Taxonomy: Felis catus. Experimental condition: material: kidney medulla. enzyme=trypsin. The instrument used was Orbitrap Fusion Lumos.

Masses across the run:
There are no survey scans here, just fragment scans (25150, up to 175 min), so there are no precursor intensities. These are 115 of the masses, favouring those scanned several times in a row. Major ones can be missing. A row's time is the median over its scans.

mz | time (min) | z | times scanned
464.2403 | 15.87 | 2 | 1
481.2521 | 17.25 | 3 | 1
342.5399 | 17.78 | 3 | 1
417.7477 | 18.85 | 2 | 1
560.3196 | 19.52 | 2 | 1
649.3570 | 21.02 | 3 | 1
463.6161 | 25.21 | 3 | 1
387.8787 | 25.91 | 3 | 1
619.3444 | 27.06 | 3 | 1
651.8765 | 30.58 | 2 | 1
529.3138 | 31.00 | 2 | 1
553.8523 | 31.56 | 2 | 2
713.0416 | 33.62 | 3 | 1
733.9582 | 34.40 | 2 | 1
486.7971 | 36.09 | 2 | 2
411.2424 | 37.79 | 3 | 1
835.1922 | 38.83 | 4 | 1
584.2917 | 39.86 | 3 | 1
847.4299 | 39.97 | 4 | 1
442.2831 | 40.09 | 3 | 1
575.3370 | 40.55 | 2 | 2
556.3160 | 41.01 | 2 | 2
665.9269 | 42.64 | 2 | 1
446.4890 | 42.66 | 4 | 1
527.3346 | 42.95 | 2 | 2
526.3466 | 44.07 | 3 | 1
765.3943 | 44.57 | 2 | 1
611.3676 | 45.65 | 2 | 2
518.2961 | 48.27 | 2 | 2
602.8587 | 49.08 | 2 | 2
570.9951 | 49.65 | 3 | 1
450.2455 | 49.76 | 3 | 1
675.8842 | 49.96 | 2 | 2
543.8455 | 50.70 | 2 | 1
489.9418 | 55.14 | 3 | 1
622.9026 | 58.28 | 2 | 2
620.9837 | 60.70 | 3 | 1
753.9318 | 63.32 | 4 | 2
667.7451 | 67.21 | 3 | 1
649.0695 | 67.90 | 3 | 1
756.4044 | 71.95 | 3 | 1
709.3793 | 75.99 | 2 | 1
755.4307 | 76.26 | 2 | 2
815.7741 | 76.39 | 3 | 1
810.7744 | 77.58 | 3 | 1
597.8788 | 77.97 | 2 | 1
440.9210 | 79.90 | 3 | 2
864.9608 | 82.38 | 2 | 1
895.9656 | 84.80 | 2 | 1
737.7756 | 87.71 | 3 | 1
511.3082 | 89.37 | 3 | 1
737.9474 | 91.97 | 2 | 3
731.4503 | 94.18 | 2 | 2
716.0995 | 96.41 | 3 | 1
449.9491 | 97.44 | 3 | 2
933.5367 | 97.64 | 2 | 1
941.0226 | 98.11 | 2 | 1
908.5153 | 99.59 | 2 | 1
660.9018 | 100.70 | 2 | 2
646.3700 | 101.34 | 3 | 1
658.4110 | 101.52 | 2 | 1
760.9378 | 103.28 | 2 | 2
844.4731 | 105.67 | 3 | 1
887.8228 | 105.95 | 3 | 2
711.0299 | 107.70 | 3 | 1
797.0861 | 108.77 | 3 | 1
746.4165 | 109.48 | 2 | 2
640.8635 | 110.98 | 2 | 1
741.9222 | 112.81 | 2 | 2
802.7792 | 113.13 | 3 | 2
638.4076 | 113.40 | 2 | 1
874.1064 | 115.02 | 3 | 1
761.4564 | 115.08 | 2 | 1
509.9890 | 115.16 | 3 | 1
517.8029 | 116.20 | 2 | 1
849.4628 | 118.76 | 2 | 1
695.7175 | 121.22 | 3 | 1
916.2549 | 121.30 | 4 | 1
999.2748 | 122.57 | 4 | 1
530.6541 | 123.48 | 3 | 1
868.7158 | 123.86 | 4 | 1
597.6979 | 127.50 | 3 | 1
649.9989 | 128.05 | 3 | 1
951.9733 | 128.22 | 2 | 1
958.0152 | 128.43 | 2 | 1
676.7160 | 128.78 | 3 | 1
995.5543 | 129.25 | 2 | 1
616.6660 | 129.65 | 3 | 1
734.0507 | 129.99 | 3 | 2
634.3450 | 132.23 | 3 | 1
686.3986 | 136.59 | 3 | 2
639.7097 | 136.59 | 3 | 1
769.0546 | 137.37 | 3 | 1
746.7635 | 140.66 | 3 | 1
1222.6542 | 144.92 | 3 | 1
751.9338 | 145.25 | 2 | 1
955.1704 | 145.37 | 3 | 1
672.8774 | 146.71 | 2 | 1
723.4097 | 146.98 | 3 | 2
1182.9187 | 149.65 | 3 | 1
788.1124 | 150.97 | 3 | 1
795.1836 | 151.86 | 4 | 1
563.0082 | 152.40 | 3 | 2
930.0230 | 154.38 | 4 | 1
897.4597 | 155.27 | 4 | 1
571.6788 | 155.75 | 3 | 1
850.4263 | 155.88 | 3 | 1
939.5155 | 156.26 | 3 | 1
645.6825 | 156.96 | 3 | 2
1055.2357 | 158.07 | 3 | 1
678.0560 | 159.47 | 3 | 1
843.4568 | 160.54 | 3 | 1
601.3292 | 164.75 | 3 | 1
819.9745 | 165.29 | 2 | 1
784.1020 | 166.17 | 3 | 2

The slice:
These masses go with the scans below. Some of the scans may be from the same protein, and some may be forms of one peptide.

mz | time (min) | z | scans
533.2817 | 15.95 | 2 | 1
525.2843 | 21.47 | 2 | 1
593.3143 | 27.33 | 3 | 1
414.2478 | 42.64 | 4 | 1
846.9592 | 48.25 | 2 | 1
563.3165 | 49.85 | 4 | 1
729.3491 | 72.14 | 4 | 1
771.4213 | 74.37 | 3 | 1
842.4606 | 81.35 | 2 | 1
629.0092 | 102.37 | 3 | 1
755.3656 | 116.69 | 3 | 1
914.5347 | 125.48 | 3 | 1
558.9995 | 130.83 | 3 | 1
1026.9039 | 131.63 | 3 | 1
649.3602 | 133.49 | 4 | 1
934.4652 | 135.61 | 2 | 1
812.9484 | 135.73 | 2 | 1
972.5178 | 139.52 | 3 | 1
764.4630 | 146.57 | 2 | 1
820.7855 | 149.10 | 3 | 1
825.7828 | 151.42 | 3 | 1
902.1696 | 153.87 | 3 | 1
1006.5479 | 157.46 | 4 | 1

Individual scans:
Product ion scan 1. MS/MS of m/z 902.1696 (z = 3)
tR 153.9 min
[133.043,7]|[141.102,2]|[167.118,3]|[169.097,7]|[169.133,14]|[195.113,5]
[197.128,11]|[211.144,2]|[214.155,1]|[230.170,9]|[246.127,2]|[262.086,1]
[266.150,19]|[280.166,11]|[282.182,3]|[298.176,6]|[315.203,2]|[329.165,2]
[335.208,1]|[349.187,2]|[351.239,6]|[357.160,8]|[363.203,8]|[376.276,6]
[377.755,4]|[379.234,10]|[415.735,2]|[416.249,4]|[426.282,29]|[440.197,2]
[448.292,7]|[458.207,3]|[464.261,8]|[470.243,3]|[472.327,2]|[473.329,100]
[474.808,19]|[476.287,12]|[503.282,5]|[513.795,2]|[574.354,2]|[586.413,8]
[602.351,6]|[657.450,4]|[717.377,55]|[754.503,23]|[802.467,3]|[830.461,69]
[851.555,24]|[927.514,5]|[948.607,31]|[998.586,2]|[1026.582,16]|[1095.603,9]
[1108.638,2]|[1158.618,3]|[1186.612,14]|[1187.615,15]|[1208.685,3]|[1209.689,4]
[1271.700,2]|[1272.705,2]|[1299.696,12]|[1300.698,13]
Ranking:
1. [+229.1629]-WSVDLPVC[+57.0215]LPVTC[+57.0215]PPPAIPK[+229.1629] [99%]
Peaks accounted for: {"133.043": "imm(C(cam))", "141.102": "int PA-CO", "167.118": "int PP-CO", "169.097": "int PA", "169.133": "int PV-CO", "195.113": "int PP", "197.128": "int PV", "211.144": "int LP", "230.170": "tag ion", "262.086": "int TC[+57.0215]", "266.150": "int PPA", "280.166": "int PVT-H2O", "282.182": "int PAI", "298.176": "int PVT", "357.160": "int PVC[+57.0215]", "363.203": "int PPPA", "376.276": "y1+", "377.755": "y5++", "379.234": "int PPAI", "416.249": "b1+", "426.282": "y6++", "458.207": "int PVTC[+57.0215]", "470.243": "int LPVC[+57.0215]", "473.329": "y2+", "474.808": "y7++", "476.287": "int PPPAI", "503.282": "b2+", "574.354": "a3+", "586.413": "y3+", "602.351": "b3+", "657.450": "y4+", "717.377": "b4+", "754.503": "y5+", "802.467": "a5+", "830.461": "b5+", "851.555": "y6+", "927.514": "b6+", "948.607": "y7+", "998.586": "a7+", "1026.582": "b7+", "1108.638": "y8+", "1158.618": "a8+", "1186.612": "b8+", "1187.615": "b8+ iso1", "1209.689": "y9+", "1271.700": "a9+", "1272.705": "a9+ iso1", "1299.696": "b9+", "1300.698": "b9+ iso1"}

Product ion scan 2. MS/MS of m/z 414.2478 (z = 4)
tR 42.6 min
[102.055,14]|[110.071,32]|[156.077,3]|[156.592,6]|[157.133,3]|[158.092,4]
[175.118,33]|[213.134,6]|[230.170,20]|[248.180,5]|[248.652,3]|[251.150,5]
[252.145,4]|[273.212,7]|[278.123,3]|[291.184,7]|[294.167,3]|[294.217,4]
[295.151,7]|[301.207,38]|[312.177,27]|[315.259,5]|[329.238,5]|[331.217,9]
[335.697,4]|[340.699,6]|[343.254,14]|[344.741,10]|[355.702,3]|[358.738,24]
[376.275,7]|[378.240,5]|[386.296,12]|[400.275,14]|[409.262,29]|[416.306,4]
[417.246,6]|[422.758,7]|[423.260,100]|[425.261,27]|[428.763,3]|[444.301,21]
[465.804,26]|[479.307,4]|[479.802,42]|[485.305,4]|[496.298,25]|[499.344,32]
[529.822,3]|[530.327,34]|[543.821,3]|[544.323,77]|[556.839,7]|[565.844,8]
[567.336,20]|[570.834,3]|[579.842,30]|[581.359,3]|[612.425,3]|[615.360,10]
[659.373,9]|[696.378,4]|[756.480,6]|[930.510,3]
Ranking:
1. [+229.1629]-K[+229.1629]EELEAALHR [99%]
Peaks accounted for: {"102.055": "imm(E)", "110.071": "imm(H)", "156.592": "y2++", "158.092": "y1-NH3+", "175.118": "y1+", "213.134": "y3++", "230.170": "tag ion", "248.652": "y4++", "251.150": "int LH", "294.167": "y2-H2O+", "294.217": "b1++", "295.151": "y2-NH3+", "312.177": "y2+", "358.738": "b2++", "423.260": "b3++", "425.261": "y3+", "479.802": "b4++", "496.298": "y4+", "544.323": "b5++", "567.336": "y5+", "570.834": "b6-H2O++", "579.842": "b6++", "615.360": "b7++", "696.378": "y6+"}

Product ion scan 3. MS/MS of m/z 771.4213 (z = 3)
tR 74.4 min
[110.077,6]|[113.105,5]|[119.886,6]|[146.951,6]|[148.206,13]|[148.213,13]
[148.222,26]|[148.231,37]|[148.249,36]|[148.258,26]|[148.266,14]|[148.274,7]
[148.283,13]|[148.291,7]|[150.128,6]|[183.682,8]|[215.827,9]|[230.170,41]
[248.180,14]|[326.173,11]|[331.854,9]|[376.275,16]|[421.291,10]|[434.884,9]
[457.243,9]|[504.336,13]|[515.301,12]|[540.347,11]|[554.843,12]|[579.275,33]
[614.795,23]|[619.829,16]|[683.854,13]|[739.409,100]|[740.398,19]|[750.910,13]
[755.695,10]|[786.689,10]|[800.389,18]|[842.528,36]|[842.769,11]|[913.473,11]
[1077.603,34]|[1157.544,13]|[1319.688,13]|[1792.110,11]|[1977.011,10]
Ranking:
1. [+229.1629]-HSQSMIEDAQLPLQQK[+229.1629] picked at isotope +1 [90%]
Peaks accounted for: {"230.170": "tag ion", "326.173": "b4-H2O++", "376.275": "y1+", "457.243": "b6++", "504.336": "y2+", "579.275": "b8++", "614.795": "b9++", "800.389": "b5+", "842.528": "y5+", "913.473": "b6+", "1157.544": "b8+"}

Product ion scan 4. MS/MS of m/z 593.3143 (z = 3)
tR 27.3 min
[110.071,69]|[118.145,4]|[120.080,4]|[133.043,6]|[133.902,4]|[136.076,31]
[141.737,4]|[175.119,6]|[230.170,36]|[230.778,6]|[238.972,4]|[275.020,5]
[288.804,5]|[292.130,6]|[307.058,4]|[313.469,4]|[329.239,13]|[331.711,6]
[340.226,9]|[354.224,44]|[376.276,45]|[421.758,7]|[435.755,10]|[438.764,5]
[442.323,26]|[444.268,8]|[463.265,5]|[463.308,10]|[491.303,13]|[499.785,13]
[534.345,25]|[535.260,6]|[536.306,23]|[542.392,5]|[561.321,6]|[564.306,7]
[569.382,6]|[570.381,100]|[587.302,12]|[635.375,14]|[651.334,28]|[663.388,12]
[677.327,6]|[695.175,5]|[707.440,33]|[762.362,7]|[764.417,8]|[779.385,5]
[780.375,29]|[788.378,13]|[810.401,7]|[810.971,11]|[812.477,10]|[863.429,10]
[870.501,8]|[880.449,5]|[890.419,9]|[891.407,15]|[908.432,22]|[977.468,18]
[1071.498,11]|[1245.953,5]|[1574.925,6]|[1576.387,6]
Ranking:
1. [+229.1629]-VLQHYQEC[+57.0215]DK[+229.1629] [99%]
Peaks accounted for: {"110.071": "imm(H)", "133.043": "imm(C(cam))", "136.076": "imm(Y)", "230.170": "tag ion", "292.130": "int YQ", "329.239": "b1+", "354.224": "b4++", "376.276": "y1+", "435.755": "b5++", "442.323": "b2+", "491.303": "y2+", "499.785": "b6++", "542.392": "a3+", "564.306": "b7++", "570.381": "b3+", "651.334": "y3+", "707.440": "b4+", "762.362": "y4-H2O+", "780.375": "y4+", "870.501": "b5+", "890.419": "y5-H2O+", "891.407": "y5-NH3+", "908.432": "y5+", "1071.498": "y6+"}
Likely also present: [+229.1629]-WC[+57.0215]TVSNHEASK[+229.1629]/3 at m/z 592.98, with y2+ 463.308, y3+ 534.345, y4+ 663.388, b3+ 677.327, b5+ 863.429, b6+ 977.468

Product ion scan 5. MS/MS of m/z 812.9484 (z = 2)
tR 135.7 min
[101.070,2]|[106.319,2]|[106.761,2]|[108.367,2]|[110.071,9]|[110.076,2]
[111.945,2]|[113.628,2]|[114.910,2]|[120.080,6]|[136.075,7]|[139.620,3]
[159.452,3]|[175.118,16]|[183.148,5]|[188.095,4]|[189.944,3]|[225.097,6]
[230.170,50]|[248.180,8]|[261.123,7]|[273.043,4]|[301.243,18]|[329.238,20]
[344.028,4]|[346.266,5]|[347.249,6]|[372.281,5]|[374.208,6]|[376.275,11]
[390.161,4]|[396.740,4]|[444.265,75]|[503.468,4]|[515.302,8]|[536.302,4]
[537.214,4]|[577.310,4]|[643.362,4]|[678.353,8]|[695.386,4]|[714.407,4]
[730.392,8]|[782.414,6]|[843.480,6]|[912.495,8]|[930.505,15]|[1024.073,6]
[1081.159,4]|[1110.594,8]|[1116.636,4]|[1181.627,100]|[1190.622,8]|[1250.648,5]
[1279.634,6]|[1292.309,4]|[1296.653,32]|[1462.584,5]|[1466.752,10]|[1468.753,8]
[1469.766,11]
Ranking:
1. [+229.1629]-VN[+0.9840]AQSLSPYLFR [99%]
Peaks accounted for: {"101.070": "imm(Q)", "120.080": "imm(F)", "136.075": "imm(Y)", "175.118": "y1+", "230.170": "tag ion", "261.123": "int PY", "301.243": "a1+", "329.238": "b1+", "374.208": "int PYL", "444.265": "b2+", "515.302": "b3+", "643.362": "b4+", "678.353": "y5-NH3+", "695.386": "y5+", "730.392": "b5+", "782.414": "y6+", "843.480": "b6+", "912.495": "b7-H2O+", "930.505": "b7+", "1110.594": "y9+", "1181.627": "y10+", "1190.622": "b9+", "1279.634": "y11-NH3+", "1296.653": "y11+"}

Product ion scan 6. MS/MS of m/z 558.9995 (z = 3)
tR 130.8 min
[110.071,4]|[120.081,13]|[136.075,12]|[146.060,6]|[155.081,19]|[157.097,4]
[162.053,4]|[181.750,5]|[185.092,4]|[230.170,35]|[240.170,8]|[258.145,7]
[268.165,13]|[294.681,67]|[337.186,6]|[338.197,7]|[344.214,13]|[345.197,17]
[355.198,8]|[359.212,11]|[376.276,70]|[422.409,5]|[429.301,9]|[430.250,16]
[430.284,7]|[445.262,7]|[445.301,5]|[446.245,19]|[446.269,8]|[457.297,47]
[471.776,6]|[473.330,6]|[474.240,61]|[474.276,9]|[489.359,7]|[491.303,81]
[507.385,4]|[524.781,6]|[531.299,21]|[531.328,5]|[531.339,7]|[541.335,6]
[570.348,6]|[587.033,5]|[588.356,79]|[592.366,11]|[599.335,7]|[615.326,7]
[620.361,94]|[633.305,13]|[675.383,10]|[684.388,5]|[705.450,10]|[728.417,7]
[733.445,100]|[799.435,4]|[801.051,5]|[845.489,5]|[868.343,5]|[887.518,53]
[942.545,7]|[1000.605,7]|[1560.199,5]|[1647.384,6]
Ranking:
1. [+229.1629]-NLYLPGLSPDK[+229.1629] [99%]
Peaks accounted for: {"136.075": "imm(Y)", "155.081": "int PG", "157.097": "int SP-CO", "185.092": "int SP", "230.170": "tag ion", "258.145": "int GLS", "268.165": "int LPG", "294.681": "y3++", "338.197": "y4++", "344.214": "b1+", "355.198": "int PGLS", "376.276": "y1+", "429.301": "a2+", "457.297": "b2+", "471.776": "y7++", "474.276": "y2-NH3+", "491.303": "y2+", "570.348": "y3-H2O+", "588.356": "y3+", "592.366": "a3+", "620.361": "b3+", "675.383": "y4+", "705.450": "a4+", "733.445": "b4+", "845.489": "y6+", "887.518": "b6+", "942.545": "y7+", "1000.605": "b7+"}

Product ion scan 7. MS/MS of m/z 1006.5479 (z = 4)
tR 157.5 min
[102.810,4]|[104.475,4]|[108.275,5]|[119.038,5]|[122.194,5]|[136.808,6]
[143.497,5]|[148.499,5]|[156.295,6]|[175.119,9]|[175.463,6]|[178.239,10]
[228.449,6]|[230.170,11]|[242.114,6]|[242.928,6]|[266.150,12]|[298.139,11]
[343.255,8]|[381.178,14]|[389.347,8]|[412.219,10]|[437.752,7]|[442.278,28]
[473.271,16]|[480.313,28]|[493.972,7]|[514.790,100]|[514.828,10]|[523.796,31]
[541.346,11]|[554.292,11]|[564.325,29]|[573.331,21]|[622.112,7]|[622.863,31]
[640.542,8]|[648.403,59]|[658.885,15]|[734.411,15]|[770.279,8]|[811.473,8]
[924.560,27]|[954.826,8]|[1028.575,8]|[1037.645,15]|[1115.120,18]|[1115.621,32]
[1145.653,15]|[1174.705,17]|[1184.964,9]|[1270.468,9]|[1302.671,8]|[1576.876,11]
Ranking:
1. [+229.1629]-LHPAPEATVVATC[+57.0215]AFPSVQAAVDSTVHILQAAVPVAR [90%]
Peaks accounted for: {"175.119": "y1+", "230.170": "tag ion", "266.150": "int PAP", "298.139": "int APE", "343.255": "b1+", "412.219": "int PSVQ", "437.752": "b6++", "442.278": "y4+", "473.271": "b7++", "480.313": "b2+", "514.790": "b8-H2O++", "523.796": "b8++", "541.346": "y5+", "554.292": "int PSVQAA", "564.325": "b9-H2O++", "573.331": "b9++", "622.863": "b10++", "648.403": "b4+", "811.473": "y8+", "924.560": "y9+", "1028.575": "b8-H2O+", "1037.645": "y10+", "1115.120": "y22++", "1115.621": "y22++ iso1", "1145.653": "b9+", "1174.705": "y11+", "1576.876": "y15+"}

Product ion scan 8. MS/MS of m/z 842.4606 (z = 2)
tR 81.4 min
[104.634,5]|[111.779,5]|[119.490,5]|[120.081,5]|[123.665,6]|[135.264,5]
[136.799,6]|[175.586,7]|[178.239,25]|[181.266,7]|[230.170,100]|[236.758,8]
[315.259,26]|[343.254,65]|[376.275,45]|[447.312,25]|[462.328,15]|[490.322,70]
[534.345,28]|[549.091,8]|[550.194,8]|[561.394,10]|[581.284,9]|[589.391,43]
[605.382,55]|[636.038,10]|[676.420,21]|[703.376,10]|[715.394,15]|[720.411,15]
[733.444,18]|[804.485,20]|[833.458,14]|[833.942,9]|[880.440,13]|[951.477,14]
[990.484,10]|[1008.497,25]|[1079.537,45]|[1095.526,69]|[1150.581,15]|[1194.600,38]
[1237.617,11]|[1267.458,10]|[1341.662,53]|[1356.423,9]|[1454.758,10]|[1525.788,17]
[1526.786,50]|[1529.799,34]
Ranking:
1. [+229.1629]-LFVSGAC[+57.0215]DASAK[+229.1629] [99%]
Peaks accounted for: {"120.081": "imm(F)", "230.170": "tag ion", "315.259": "a1+", "343.254": "b1+", "376.275": "y1+", "447.312": "y2+", "462.328": "a2+", "490.322": "b2+", "534.345": "y3+", "561.394": "a3+", "589.391": "b3+", "605.382": "y4+", "676.420": "b4+", "703.376": "y5-NH3+", "720.411": "y5+", "733.444": "b5+", "804.485": "b6+", "833.458": "p-H2O++", "833.942": "p-NH3++", "880.440": "y6+", "951.477": "y7+", "990.484": "y8-H2O+", "1008.497": "y8+", "1079.537": "b8+", "1095.526": "y9+", "1150.581": "b9+", "1194.600": "y10+", "1237.617": "b10+", "1341.662": "y11+"}

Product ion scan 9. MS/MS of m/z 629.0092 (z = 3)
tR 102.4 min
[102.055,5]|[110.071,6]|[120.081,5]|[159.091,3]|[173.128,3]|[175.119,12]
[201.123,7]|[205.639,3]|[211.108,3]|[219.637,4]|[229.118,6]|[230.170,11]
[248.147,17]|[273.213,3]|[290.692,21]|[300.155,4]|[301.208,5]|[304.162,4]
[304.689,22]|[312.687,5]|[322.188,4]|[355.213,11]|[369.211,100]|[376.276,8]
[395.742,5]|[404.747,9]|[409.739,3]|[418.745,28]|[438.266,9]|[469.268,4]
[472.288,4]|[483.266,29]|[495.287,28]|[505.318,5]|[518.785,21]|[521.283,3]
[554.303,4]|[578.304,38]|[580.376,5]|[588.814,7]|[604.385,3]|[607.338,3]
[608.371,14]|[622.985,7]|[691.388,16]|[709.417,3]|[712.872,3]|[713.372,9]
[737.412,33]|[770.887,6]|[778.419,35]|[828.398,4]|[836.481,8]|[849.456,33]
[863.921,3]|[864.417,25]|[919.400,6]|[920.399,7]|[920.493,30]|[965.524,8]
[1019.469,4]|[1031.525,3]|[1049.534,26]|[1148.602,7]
Ranking:
1. [+229.1629]-AHGLEVEAASLGQAFR [99%]
Peaks accounted for: {"102.055": "imm(E)", "110.071": "imm(H)", "120.081": "imm(F)", "173.128": "int SL-CO", "175.119": "y1+", "201.123": "int SL", "211.108": "int EV-H2O", "219.637": "b2++", "229.118": "int EV", "230.170": "tag ion", "248.147": "b3++", "273.213": "a1+", "300.155": "int GLE", "301.208": "b1+", "304.689": "b4++", "322.188": "y2+", "369.211": "b5++", "409.739": "b6-H2O++", "418.745": "b6++", "438.266": "b2+", "483.266": "b7++", "495.287": "b3+", "518.785": "b8++", "521.283": "y4+", "554.303": "b9++", "578.304": "y5+", "580.376": "a4+", "588.814": "b10-H2O++", "608.371": "b4+", "691.388": "y6+", "709.417": "a5+", "737.412": "b5+", "778.419": "y7+", "836.481": "b6+", "849.456": "y8+", "920.493": "y9+", "965.524": "b7+", "1031.525": "y10-H2O+", "1049.534": "y10+", "1148.602": "y11+"}

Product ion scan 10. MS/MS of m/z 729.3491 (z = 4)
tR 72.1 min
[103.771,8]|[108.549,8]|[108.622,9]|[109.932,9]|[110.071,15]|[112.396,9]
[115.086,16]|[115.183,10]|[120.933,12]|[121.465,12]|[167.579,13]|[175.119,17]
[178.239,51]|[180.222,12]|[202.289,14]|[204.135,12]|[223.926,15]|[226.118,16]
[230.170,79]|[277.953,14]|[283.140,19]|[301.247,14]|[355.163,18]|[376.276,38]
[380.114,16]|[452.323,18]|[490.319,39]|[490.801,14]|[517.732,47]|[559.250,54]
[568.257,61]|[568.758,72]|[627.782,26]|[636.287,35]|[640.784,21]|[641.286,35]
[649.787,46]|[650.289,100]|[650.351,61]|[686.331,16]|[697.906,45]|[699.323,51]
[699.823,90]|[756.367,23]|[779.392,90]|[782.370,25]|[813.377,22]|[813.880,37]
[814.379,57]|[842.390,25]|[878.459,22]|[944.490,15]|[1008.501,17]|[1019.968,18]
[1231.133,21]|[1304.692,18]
Ranking:
1. [+229.1629]-ATYGC[+57.0215]HDTYVLDGPQEVEC[+57.0215]NK[+229.1629] [99%]
Peaks accounted for: {"110.071": "imm(H)", "230.170": "tag ion", "283.140": "int GPQ", "355.163": "int PQE", "376.276": "y1+", "490.319": "y2+", "517.732": "b7++", "559.250": "b8-H2O++", "568.257": "b8++", "568.758": "b8++ iso1", "640.784": "b9-H2O++", "649.787": "b9++", "650.351": "y3+", "699.323": "b10++", "779.392": "y4+", "782.370": "b5+", "813.377": "b12++", "813.880": "b12++ iso1", "814.379": "b12++ iso2", "878.459": "y5+"}

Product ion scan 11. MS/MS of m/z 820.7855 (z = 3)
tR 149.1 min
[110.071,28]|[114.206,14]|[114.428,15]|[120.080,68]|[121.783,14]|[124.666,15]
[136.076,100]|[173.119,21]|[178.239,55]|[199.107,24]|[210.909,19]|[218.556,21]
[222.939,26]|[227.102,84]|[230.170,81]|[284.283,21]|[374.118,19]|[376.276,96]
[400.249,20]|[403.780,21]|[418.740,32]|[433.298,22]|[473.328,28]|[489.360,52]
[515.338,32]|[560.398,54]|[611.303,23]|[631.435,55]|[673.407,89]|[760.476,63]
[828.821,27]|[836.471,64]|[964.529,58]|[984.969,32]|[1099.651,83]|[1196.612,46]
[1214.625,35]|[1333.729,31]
Ranking:
1. [+229.1629]-TLATGYQYSFPELEAALK[+229.1629] [99%]
Peaks accounted for: {"120.080": "imm(F)", "136.076": "imm(Y)", "199.107": "int PE-CO", "227.102": "int PE", "230.170": "tag ion", "376.276": "y1+", "489.360": "y2+", "515.338": "b3+", "560.398": "y3+", "611.303": "int PELEAA", "631.435": "y4+", "673.407": "b5+", "760.476": "y5+", "836.471": "b6+", "964.529": "b7+", "1099.651": "y8+", "1196.612": "b9-H2O+", "1214.625": "b9+"}

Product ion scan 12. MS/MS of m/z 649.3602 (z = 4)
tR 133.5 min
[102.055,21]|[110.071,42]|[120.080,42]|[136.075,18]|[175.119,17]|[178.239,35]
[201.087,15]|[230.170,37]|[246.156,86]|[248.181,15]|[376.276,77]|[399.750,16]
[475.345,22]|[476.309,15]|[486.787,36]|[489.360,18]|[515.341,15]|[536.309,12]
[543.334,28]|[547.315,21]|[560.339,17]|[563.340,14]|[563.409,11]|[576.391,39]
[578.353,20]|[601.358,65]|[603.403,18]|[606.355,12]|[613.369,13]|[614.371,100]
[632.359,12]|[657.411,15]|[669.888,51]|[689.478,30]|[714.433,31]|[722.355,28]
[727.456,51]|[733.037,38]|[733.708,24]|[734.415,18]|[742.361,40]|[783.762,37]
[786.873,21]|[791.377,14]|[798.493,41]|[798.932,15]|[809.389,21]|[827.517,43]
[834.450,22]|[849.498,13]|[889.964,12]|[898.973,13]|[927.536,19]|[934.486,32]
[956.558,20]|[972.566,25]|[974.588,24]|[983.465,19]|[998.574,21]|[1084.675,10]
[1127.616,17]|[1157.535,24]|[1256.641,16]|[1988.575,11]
Ranking:
1. [+229.1629]-LEAAIAEAEEHGELALK[+229.1629]DAR [99%]
Peaks accounted for: {"102.055": "imm(E)", "110.071": "imm(H)", "175.119": "y1+", "201.087": "int EA", "230.170": "tag ion", "246.156": "y2+", "515.341": "a3+", "543.334": "b3+", "601.358": "y9++", "614.371": "b4+", "657.411": "int ALK[+229.1629]D", "669.888": "y10++", "727.456": "b5+", "734.415": "y11++", "783.762": "b18+++", "798.493": "b6+", "798.932": "y12++", "834.450": "y13++", "889.964": "y14-H2O++", "898.973": "y14++", "927.536": "b7+", "934.486": "y15++", "998.574": "b8+", "1127.616": "b9+"}

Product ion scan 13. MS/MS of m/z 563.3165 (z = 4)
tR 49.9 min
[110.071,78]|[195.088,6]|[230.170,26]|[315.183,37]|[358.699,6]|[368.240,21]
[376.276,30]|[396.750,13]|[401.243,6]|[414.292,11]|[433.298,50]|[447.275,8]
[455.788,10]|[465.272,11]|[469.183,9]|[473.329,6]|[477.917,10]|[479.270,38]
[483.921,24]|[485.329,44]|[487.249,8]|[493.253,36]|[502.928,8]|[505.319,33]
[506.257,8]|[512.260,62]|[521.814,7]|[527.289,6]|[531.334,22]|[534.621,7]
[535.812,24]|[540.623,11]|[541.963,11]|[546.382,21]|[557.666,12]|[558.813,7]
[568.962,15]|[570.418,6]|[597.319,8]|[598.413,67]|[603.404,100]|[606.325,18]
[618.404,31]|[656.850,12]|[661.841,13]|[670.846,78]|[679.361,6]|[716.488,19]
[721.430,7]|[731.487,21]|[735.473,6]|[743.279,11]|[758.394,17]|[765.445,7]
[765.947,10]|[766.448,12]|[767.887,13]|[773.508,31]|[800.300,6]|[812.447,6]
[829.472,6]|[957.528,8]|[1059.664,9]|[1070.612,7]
Ranking:
1. [+229.1629]-ALALHGTC[+57.0215]TGEHGIGLGK[+229.1629] [99%]
Peaks accounted for: {"110.071": "imm(H)", "195.088": "int HG", "230.170": "tag ion", "368.240": "b5++", "376.276": "y1+", "396.750": "b6++", "414.292": "b2+", "433.298": "y2+", "447.275": "b7++", "455.788": "y7++", "485.329": "b3+", "493.253": "b12+++", "512.260": "b13+++", "527.289": "b8++", "546.382": "y3+", "558.813": "p-H2O++++", "568.962": "b15+++", "570.418": "a4+", "597.319": "b10-H2O++", "598.413": "b4+", "603.404": "y4+", "606.325": "b10++", "661.841": "b11-H2O++", "670.846": "b11++", "679.361": "y11++", "716.488": "y5+", "735.473": "b5+", "758.394": "y13++", "767.887": "b13++", "773.508": "y6+"}
Likely also present: [+229.1629]-RQDSLQLIEK[+229.1629]/3 at m/z 563.34, with y2+ 505.319, y3+ 618.404, y4+ 731.487, b5+ 829.472, b6+ 957.528, y7+ 1059.664, b7+ 1070.612

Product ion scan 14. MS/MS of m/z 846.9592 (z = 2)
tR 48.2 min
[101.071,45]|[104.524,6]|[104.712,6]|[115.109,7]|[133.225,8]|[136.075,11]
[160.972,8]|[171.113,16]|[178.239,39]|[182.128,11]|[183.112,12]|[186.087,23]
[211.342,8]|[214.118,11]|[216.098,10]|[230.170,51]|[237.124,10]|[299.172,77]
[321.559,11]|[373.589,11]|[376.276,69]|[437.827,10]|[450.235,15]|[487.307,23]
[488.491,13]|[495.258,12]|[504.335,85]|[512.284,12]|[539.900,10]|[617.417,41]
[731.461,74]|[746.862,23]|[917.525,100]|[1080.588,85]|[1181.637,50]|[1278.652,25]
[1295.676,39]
Ranking:
1. LGQVNTYADNLQK[+229.1629] [99%]
Peaks accounted for: {"101.071": "imm(Q)", "136.075": "imm(Y)", "171.113": "b2+", "186.087": "int GQ", "214.118": "int VN", "216.098": "int NT", "230.170": "tag ion", "299.172": "b3+", "376.276": "y1+", "487.307": "y2-NH3+", "495.258": "b5-NH3+", "504.335": "y2+", "512.284": "b5+", "617.417": "y3+", "731.461": "y4+", "917.525": "y6+", "1080.588": "y7+", "1181.637": "y8+", "1278.652": "y9-NH3+", "1295.676": "y9+"}

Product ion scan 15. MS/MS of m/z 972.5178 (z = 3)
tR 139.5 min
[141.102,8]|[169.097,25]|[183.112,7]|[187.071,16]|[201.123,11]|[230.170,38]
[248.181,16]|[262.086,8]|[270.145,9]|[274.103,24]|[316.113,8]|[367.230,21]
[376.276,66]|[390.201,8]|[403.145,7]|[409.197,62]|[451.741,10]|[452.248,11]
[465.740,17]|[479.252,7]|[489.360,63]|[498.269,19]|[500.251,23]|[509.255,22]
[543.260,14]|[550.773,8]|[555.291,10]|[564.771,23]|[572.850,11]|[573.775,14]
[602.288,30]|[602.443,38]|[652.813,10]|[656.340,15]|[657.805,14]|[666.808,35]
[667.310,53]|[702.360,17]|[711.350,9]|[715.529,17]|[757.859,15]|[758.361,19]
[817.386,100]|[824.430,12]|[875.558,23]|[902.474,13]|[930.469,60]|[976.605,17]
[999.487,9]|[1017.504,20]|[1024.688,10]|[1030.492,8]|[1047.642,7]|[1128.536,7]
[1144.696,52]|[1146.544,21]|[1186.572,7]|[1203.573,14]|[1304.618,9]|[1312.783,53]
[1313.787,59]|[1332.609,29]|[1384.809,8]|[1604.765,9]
Ranking:
1. [+229.1629]-HMGFDISEGEVTAPAPATC[+57.0215]LILK[+229.1629] [99%]
Peaks accounted for: {"141.102": "int AP-CO", "169.097": "int AP", "183.112": "int IS-H2O", "187.071": "int EG", "201.123": "int IS", "230.170": "tag ion", "262.086": "int TC[+57.0215]", "270.145": "int TAP", "274.103": "int SEG", "316.113": "int EGE", "367.230": "b1+", "376.276": "y1+", "403.145": "int SEGE", "409.197": "b5++", "465.740": "b6++", "489.360": "y2+", "498.269": "b2+", "500.251": "b7-H2O++", "509.255": "b7++", "543.260": "int PATC[+57.0215]L", "555.291": "b3+", "564.771": "b8-H2O++", "572.850": "y8++", "573.775": "b8++", "602.288": "b9++", "602.443": "y3+", "656.340": "int PATC[+57.0215]LI", "657.805": "b10-H2O++", "666.808": "b10++", "667.310": "b10++ iso1", "702.360": "b4+", "715.529": "y4+", "757.859": "b12-H2O++", "758.361": "b12-H2O++ iso1", "817.386": "b5+", "875.558": "y5+", "902.474": "a6+", "930.469": "b6+", "976.605": "y6+", "999.487": "b7-H2O+", "1017.504": "b7+", "1047.642": "y7+", "1128.536": "b8-H2O+", "1144.696": "y8+", "1146.544": "b8+", "1203.573": "b9+", "1304.618": "a10+", "1312.783": "y10+", "1313.787": "y10+ iso1", "1332.609": "b10+"}

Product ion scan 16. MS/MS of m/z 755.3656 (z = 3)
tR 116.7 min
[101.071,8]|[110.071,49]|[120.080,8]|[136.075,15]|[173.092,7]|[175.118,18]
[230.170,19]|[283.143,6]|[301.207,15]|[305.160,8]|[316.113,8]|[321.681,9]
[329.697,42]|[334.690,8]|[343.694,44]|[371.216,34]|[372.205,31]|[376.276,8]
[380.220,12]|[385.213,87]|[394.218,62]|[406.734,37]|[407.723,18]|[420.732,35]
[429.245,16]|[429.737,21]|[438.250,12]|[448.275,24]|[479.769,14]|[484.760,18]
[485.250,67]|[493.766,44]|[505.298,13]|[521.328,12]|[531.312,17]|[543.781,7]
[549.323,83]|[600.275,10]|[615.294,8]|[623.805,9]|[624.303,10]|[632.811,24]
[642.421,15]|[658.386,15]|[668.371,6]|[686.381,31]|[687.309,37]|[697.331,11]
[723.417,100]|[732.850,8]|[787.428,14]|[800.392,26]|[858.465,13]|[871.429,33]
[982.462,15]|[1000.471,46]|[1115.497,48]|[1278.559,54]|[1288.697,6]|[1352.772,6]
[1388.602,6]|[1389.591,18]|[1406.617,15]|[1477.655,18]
Ranking:
1. [+229.1629]-AFTHTAQYDEAISDYFR [99%]
Peaks accounted for: {"101.071": "imm(Q)", "110.071": "imm(H)", "120.080": "imm(F)", "136.075": "imm(Y)", "173.092": "int TA", "175.118": "y1+", "230.170": "tag ion", "301.207": "b1+", "305.160": "y2-NH3+", "316.113": "int DEA", "334.690": "b4-H2O++", "343.694": "b4++", "385.213": "b5-H2O++", "394.218": "b5++", "420.732": "b6-H2O++", "429.737": "b6++", "448.275": "b2+", "484.760": "b7-H2O++", "485.250": "y3+", "493.766": "b7++", "521.328": "a3+", "531.312": "b3-H2O+", "549.323": "b3+", "600.275": "y4+", "623.805": "b9-H2O++", "624.303": "b9-NH3++", "632.811": "b9++", "658.386": "a4+", "668.371": "b4-H2O+", "686.381": "b4+", "687.309": "y5+", "697.331": "b10++", "732.850": "b11++", "787.428": "b5+", "800.392": "y6+", "858.465": "b6+", "871.429": "y7+", "1000.471": "y8+", "1115.497": "y9+", "1278.559": "y10+", "1388.602": "y11-H2O+", "1389.591": "y11-NH3+", "1406.617": "y11+", "1477.655": "y12+"}

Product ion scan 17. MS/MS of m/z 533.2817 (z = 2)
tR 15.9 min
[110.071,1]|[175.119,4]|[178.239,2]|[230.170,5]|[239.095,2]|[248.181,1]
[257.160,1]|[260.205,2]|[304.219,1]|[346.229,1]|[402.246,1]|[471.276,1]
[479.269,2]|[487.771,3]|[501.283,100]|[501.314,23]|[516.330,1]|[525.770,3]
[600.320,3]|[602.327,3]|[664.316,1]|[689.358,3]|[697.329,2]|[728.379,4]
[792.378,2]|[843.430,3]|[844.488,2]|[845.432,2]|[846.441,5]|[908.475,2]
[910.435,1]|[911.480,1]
Ranking:
1. [+229.1629]-M[+15.9949]SAEQVR [90%]
Peaks accounted for: {"175.119": "y1+", "230.170": "tag ion", "257.160": "y2-NH3+", "402.246": "y3+", "471.276": "b3-CH4SO+", "501.283": "p-CH4SO++", "600.320": "b4-CH4SO+", "602.327": "y5+", "664.316": "b4+", "689.358": "y6+", "728.379": "b5-CH4SO+", "792.378": "b5+"}

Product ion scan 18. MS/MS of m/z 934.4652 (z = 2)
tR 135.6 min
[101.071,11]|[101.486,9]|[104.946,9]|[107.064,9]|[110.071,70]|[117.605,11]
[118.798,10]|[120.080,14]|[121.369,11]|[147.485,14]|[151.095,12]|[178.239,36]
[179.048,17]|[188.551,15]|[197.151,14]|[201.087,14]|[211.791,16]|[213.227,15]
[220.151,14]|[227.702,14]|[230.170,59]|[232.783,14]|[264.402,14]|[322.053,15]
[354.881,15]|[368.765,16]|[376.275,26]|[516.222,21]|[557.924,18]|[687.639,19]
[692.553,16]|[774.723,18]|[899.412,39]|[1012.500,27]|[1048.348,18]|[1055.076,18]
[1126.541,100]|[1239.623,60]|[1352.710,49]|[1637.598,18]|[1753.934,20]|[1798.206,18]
Ranking:
1. [+229.1629]-AC[+57.0215]YSSTLNLLHSLC[+57.0215] [90%]
Peaks accounted for: {"110.071": "imm(H)", "179.048": "y1+", "230.170": "tag ion", "516.222": "y4+", "899.412": "b6+", "1012.500": "b7+", "1126.541": "b8+", "1239.623": "b9+", "1352.710": "b10+"}

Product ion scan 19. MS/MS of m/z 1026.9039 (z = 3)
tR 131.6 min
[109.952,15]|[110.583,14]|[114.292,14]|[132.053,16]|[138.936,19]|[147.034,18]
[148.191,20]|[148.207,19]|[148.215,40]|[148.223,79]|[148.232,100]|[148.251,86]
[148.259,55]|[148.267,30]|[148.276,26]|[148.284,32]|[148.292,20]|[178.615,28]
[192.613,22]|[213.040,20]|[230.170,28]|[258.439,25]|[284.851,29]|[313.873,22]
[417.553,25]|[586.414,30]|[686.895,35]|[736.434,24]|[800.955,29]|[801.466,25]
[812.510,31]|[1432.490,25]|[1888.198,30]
Ranking:
1. [+229.1629]-NALK[+229.1629]QETEVELYNEFPEPIK[+229.1629] [90%]
Peaks accounted for: {"230.170": "tag ion", "586.414": "y3+", "686.895": "b8++", "736.434": "b9++", "800.955": "b10++", "812.510": "y5+"}

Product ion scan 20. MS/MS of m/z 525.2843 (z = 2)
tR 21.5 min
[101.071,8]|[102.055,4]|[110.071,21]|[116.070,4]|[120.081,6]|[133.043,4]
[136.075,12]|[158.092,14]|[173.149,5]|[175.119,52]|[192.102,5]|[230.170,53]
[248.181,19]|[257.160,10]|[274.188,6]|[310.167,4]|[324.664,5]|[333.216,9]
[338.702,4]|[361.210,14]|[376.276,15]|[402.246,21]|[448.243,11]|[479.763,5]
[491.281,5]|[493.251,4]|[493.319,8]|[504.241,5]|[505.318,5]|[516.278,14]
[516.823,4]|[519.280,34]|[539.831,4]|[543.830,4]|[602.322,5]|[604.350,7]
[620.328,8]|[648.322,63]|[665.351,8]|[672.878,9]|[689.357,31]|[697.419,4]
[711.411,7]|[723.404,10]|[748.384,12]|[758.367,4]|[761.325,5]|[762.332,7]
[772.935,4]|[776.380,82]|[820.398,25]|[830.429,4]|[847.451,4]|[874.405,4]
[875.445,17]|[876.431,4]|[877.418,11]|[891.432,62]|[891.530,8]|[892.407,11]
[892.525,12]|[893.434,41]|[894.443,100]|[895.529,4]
Relative to scan 17, the neutral mass is about 15.99 Da lighter. Shared peaks include that scan's y1+, y3+, y5+ and y6+. Moved by the same mass: scan 17's b4+ to 648.322, b5+ to 776.380.
Ranking:
1. [+229.1629]-MSAEQVR [99%]
Peaks accounted for: {"101.071": "imm(Q)", "102.055": "imm(E)", "158.092": "y1-NH3+", "175.119": "y1+", "230.170": "tag ion", "257.160": "y2-NH3+", "274.188": "y2+", "333.216": "a1+", "361.210": "b1+", "402.246": "y3+", "448.243": "b2+", "491.281": "a3+", "516.278": "p-H2O++", "519.280": "b3+", "602.322": "y5+", "620.328": "a4+", "648.322": "b4+", "689.357": "y6+", "748.384": "a5+", "758.367": "b5-H2O+", "776.380": "b5+", "847.451": "a6+", "875.445": "b6+"}

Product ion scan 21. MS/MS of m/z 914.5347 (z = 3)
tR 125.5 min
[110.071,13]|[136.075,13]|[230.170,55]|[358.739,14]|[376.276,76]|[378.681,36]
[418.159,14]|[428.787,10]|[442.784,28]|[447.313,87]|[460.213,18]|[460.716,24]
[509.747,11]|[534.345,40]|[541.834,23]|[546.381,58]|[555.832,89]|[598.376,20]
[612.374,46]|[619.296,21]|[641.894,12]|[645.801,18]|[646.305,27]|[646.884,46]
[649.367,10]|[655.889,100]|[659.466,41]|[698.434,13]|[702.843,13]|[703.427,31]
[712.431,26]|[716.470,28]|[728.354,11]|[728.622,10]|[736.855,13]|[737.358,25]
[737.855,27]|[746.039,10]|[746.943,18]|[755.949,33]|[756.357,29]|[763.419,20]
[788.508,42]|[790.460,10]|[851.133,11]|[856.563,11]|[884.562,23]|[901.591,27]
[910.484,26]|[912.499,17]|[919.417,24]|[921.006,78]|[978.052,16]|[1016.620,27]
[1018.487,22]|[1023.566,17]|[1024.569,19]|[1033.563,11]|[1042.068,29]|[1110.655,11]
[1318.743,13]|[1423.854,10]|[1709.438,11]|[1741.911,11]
Ranking:
1. [+229.1629]-EK[+229.1629]PAPELSLSSQDLELVAK[+229.1629] [99%]
Peaks accounted for: {"230.170": "tag ion", "358.739": "b2++", "376.276": "y1+", "418.159": "int SSQD", "442.784": "b4++", "447.313": "y2+", "546.381": "y3+", "555.832": "b6++", "612.374": "b7++", "646.884": "b8-H2O++", "655.889": "b8++", "659.466": "y4+", "703.427": "b9-H2O++", "712.431": "b9++", "716.470": "b2+", "746.943": "b10-H2O++", "755.949": "b10++", "788.508": "y5+", "790.460": "b11-H2O++", "856.563": "a4+", "884.562": "b4+", "901.591": "y6+", "912.499": "b13-NH3++", "921.006": "b13++", "1016.620": "y7+", "1033.563": "b15-NH3++", "1042.068": "b15++", "1110.655": "b6+", "1318.743": "y10+", "1423.854": "b9+"}
Likely also present: [+229.1629]-EMEHYVSQGLSVQLFNDGTK[+229.1629]/3 at m/z 914.14, with y3+ 534.345, b3+ 619.296, y4+ 649.367, b4+ 756.357, y5+ 763.419, y6+ 910.484, b5+ 919.417, b6+ 1018.487, y7+ 1023.566

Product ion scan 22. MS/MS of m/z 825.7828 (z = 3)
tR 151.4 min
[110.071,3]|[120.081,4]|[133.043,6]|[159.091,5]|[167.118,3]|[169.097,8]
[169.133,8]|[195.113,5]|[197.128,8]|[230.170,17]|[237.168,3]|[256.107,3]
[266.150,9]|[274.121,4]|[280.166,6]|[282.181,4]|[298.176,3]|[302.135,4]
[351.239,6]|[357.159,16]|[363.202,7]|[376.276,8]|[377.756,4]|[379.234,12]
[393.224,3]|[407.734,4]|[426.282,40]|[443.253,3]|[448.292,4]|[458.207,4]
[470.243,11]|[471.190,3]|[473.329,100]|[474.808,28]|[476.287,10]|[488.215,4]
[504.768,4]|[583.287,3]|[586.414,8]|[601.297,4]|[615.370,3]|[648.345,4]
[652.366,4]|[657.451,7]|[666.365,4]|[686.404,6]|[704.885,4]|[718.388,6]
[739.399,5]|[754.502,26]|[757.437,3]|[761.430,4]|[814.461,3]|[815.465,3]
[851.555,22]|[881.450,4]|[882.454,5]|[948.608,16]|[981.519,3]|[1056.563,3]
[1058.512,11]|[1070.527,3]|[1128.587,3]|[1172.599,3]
Relative to scan 1, this peptide measures about 229.16 Da lighter. Recurring here: scan 1's y3+, y4+, y5+, y5++, y6+, y6++, y7+ and y7++. Moved by the same mass: scan 1's b2+ to 274.121, b4+ to 488.215, b5+ to 601.297, b9+ to 1070.527.
Ranking:
1. WSVDLPVC[+57.0215]LPVTC[+57.0215]PPPAIPK[+229.1629] [99%]
Peaks accounted for: {"133.043": "imm(C(cam))", "159.091": "imm(W)", "167.118": "int PP-CO", "169.097": "int PA", "169.133": "int PV-CO", "195.113": "int PP", "197.128": "int PV", "230.170": "tag ion", "237.168": "y2++", "256.107": "b2-H2O+", "266.150": "int PPA", "274.121": "b2+", "280.166": "int PVT-H2O", "282.181": "int PAI", "298.176": "int PVT", "302.135": "int SVD", "357.159": "int PVC[+57.0215]", "363.202": "int PPPA", "376.276": "y1+", "377.756": "y5++", "379.234": "int PPAI", "426.282": "y6++", "458.207": "int PVTC[+57.0215]", "470.243": "int LPVC[+57.0215]", "473.329": "y2+", "474.808": "y7++", "476.287": "int PPPAI", "488.215": "b4+", "583.287": "b5-H2O+", "586.414": "y3+", "601.297": "b5+", "657.451": "y4+", "666.365": "int PVC[+57.0215]LPV", "754.502": "y5+", "851.555": "y6+", "948.608": "y7+", "1070.527": "b9+"}

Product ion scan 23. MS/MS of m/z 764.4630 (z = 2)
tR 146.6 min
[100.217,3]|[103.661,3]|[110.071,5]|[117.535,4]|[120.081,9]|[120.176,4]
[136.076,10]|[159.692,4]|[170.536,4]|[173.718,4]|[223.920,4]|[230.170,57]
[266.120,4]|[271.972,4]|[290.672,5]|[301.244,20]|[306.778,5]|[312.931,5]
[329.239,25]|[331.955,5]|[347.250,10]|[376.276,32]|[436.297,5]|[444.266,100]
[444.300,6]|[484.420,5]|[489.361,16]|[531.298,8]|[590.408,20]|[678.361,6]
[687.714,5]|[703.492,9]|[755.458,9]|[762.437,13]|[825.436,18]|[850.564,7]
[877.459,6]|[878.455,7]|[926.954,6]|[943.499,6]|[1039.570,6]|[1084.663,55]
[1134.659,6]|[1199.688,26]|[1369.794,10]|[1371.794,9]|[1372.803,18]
Ranking:
1. [+229.1629]-VN[+0.9840]SFFITLK[+229.1629] [99%]
Peaks accounted for: {"120.081": "imm(F)", "230.170": "tag ion", "301.244": "a1+", "329.239": "b1+", "376.276": "y1+", "444.266": "b2+", "489.361": "y2+", "531.298": "b3+", "590.408": "y3+", "678.361": "b4+", "703.492": "y4+", "755.458": "p-H2O++", "825.436": "b5+", "850.564": "y5+", "1039.570": "b7+", "1084.663": "y7+", "1199.688": "y8+"}

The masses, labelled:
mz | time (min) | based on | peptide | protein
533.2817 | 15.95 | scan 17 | [+229.1629]-M[+15.9949]SAEQVR | SPP2
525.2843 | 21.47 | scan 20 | [+229.1629]-MSAEQVR | SPP2
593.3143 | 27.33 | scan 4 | [+229.1629]-VLQHYQEC[+57.0215]DK[+229.1629] | MTCH2
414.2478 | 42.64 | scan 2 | [+229.1629]-K[+229.1629]EELEAALHR | KRT7 (or a close relative)
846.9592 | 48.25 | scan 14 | LGQVNTYADNLQK[+229.1629] | APOA4
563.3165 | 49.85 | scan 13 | [+229.1629]-ALALHGTC[+57.0215]TGEHGIGLGK[+229.1629] | LDHD
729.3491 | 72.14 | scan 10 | [+229.1629]-ATYGC[+57.0215]HDTYVLDGPQEVEC[+57.0215]NK[+229.1629] | APOH
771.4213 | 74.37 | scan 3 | [+229.1629]-HSQSMIEDAQLPLQQK[+229.1629] picked at isotope +1 | IQGAP2
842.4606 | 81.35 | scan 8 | [+229.1629]-LFVSGAC[+57.0215]DASAK[+229.1629] | GNB1
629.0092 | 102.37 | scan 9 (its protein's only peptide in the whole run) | [+229.1629]-AHGLEVEAASLGQAFR | HDHD3 (rests on one peptide)
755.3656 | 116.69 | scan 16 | [+229.1629]-AFTHTAQYDEAISDYFR | ATIC
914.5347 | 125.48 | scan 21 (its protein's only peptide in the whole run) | [+229.1629]-EK[+229.1629]PAPELSLSSQDLELVAK[+229.1629] | DFFA (rests on one peptide)
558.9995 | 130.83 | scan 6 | [+229.1629]-NLYLPGLSPDK[+229.1629] | SPP2
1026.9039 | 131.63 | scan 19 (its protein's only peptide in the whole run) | [+229.1629]-NALK[+229.1629]QETEVELYNEFPEPIK[+229.1629] | RAB7A (rests on one peptide)
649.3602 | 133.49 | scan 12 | [+229.1629]-LEAAIAEAEEHGELALK[+229.1629]DAR | KRT7 (or a close relative)
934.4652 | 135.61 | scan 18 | [+229.1629]-AC[+57.0215]YSSTLNLLHSLC[+57.0215] | SLC3A1
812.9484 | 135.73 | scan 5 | [+229.1629]-VN[+0.9840]AQSLSPYLFR | SPP2
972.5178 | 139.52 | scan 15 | [+229.1629]-HMGFDISEGEVTAPAPATC[+57.0215]LILK[+229.1629] | LHPP
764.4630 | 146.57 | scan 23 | [+229.1629]-VN[+0.9840]SFFITLK[+229.1629] | APOA4
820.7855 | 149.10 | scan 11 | [+229.1629]-TLATGYQYSFPELEAALK[+229.1629] | SDR39U1
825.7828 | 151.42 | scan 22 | WSVDLPVC[+57.0215]LPVTC[+57.0215]PPPAIPK[+229.1629] | APOH
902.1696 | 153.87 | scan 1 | [+229.1629]-WSVDLPVC[+57.0215]LPVTC[+57.0215]PPPAIPK[+229.1629] | APOH
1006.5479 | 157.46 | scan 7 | [+229.1629]-LHPAPEATVVATC[+57.0215]AFPSVQAAVDSTVHILQAAVPVAR | LDHD

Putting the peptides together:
- Scans 1, 10 and 22: 2 peptides of Beta-2-glycoprotein 1 (APOH, A0ABI7X0U0). These scans cover residues 130-149 and 230-250 of its 345 residues.
- Scans 2 and 12: 2 peptides of Keratin, type II cytoskeletal 7 (KRT7, A0ABI8AL73). These scans cover residues 334-353 and 356-365 of its 470 residues.
- Scans 5, 6, 17 and 20: 3 peptides of Secreted phosphoprotein 24 (SPP2, A0ABI8A913). These scans cover residues 85-96, 156-162 and 195-205 of its 243 residues.
- Scans 7 and 13: 2 peptides of D-lactate dehydrogenase (cytochrome) (LDHD, A0ABI7W2A6). These scans cover residues 263-299 and 456-473 of its 508 residues.
- Scans 14 and 23: 2 peptides of Apolipoprotein A-IV (APOA4, M3W955). These scans cover residues 66-78 and 351-359 of its 382 residues.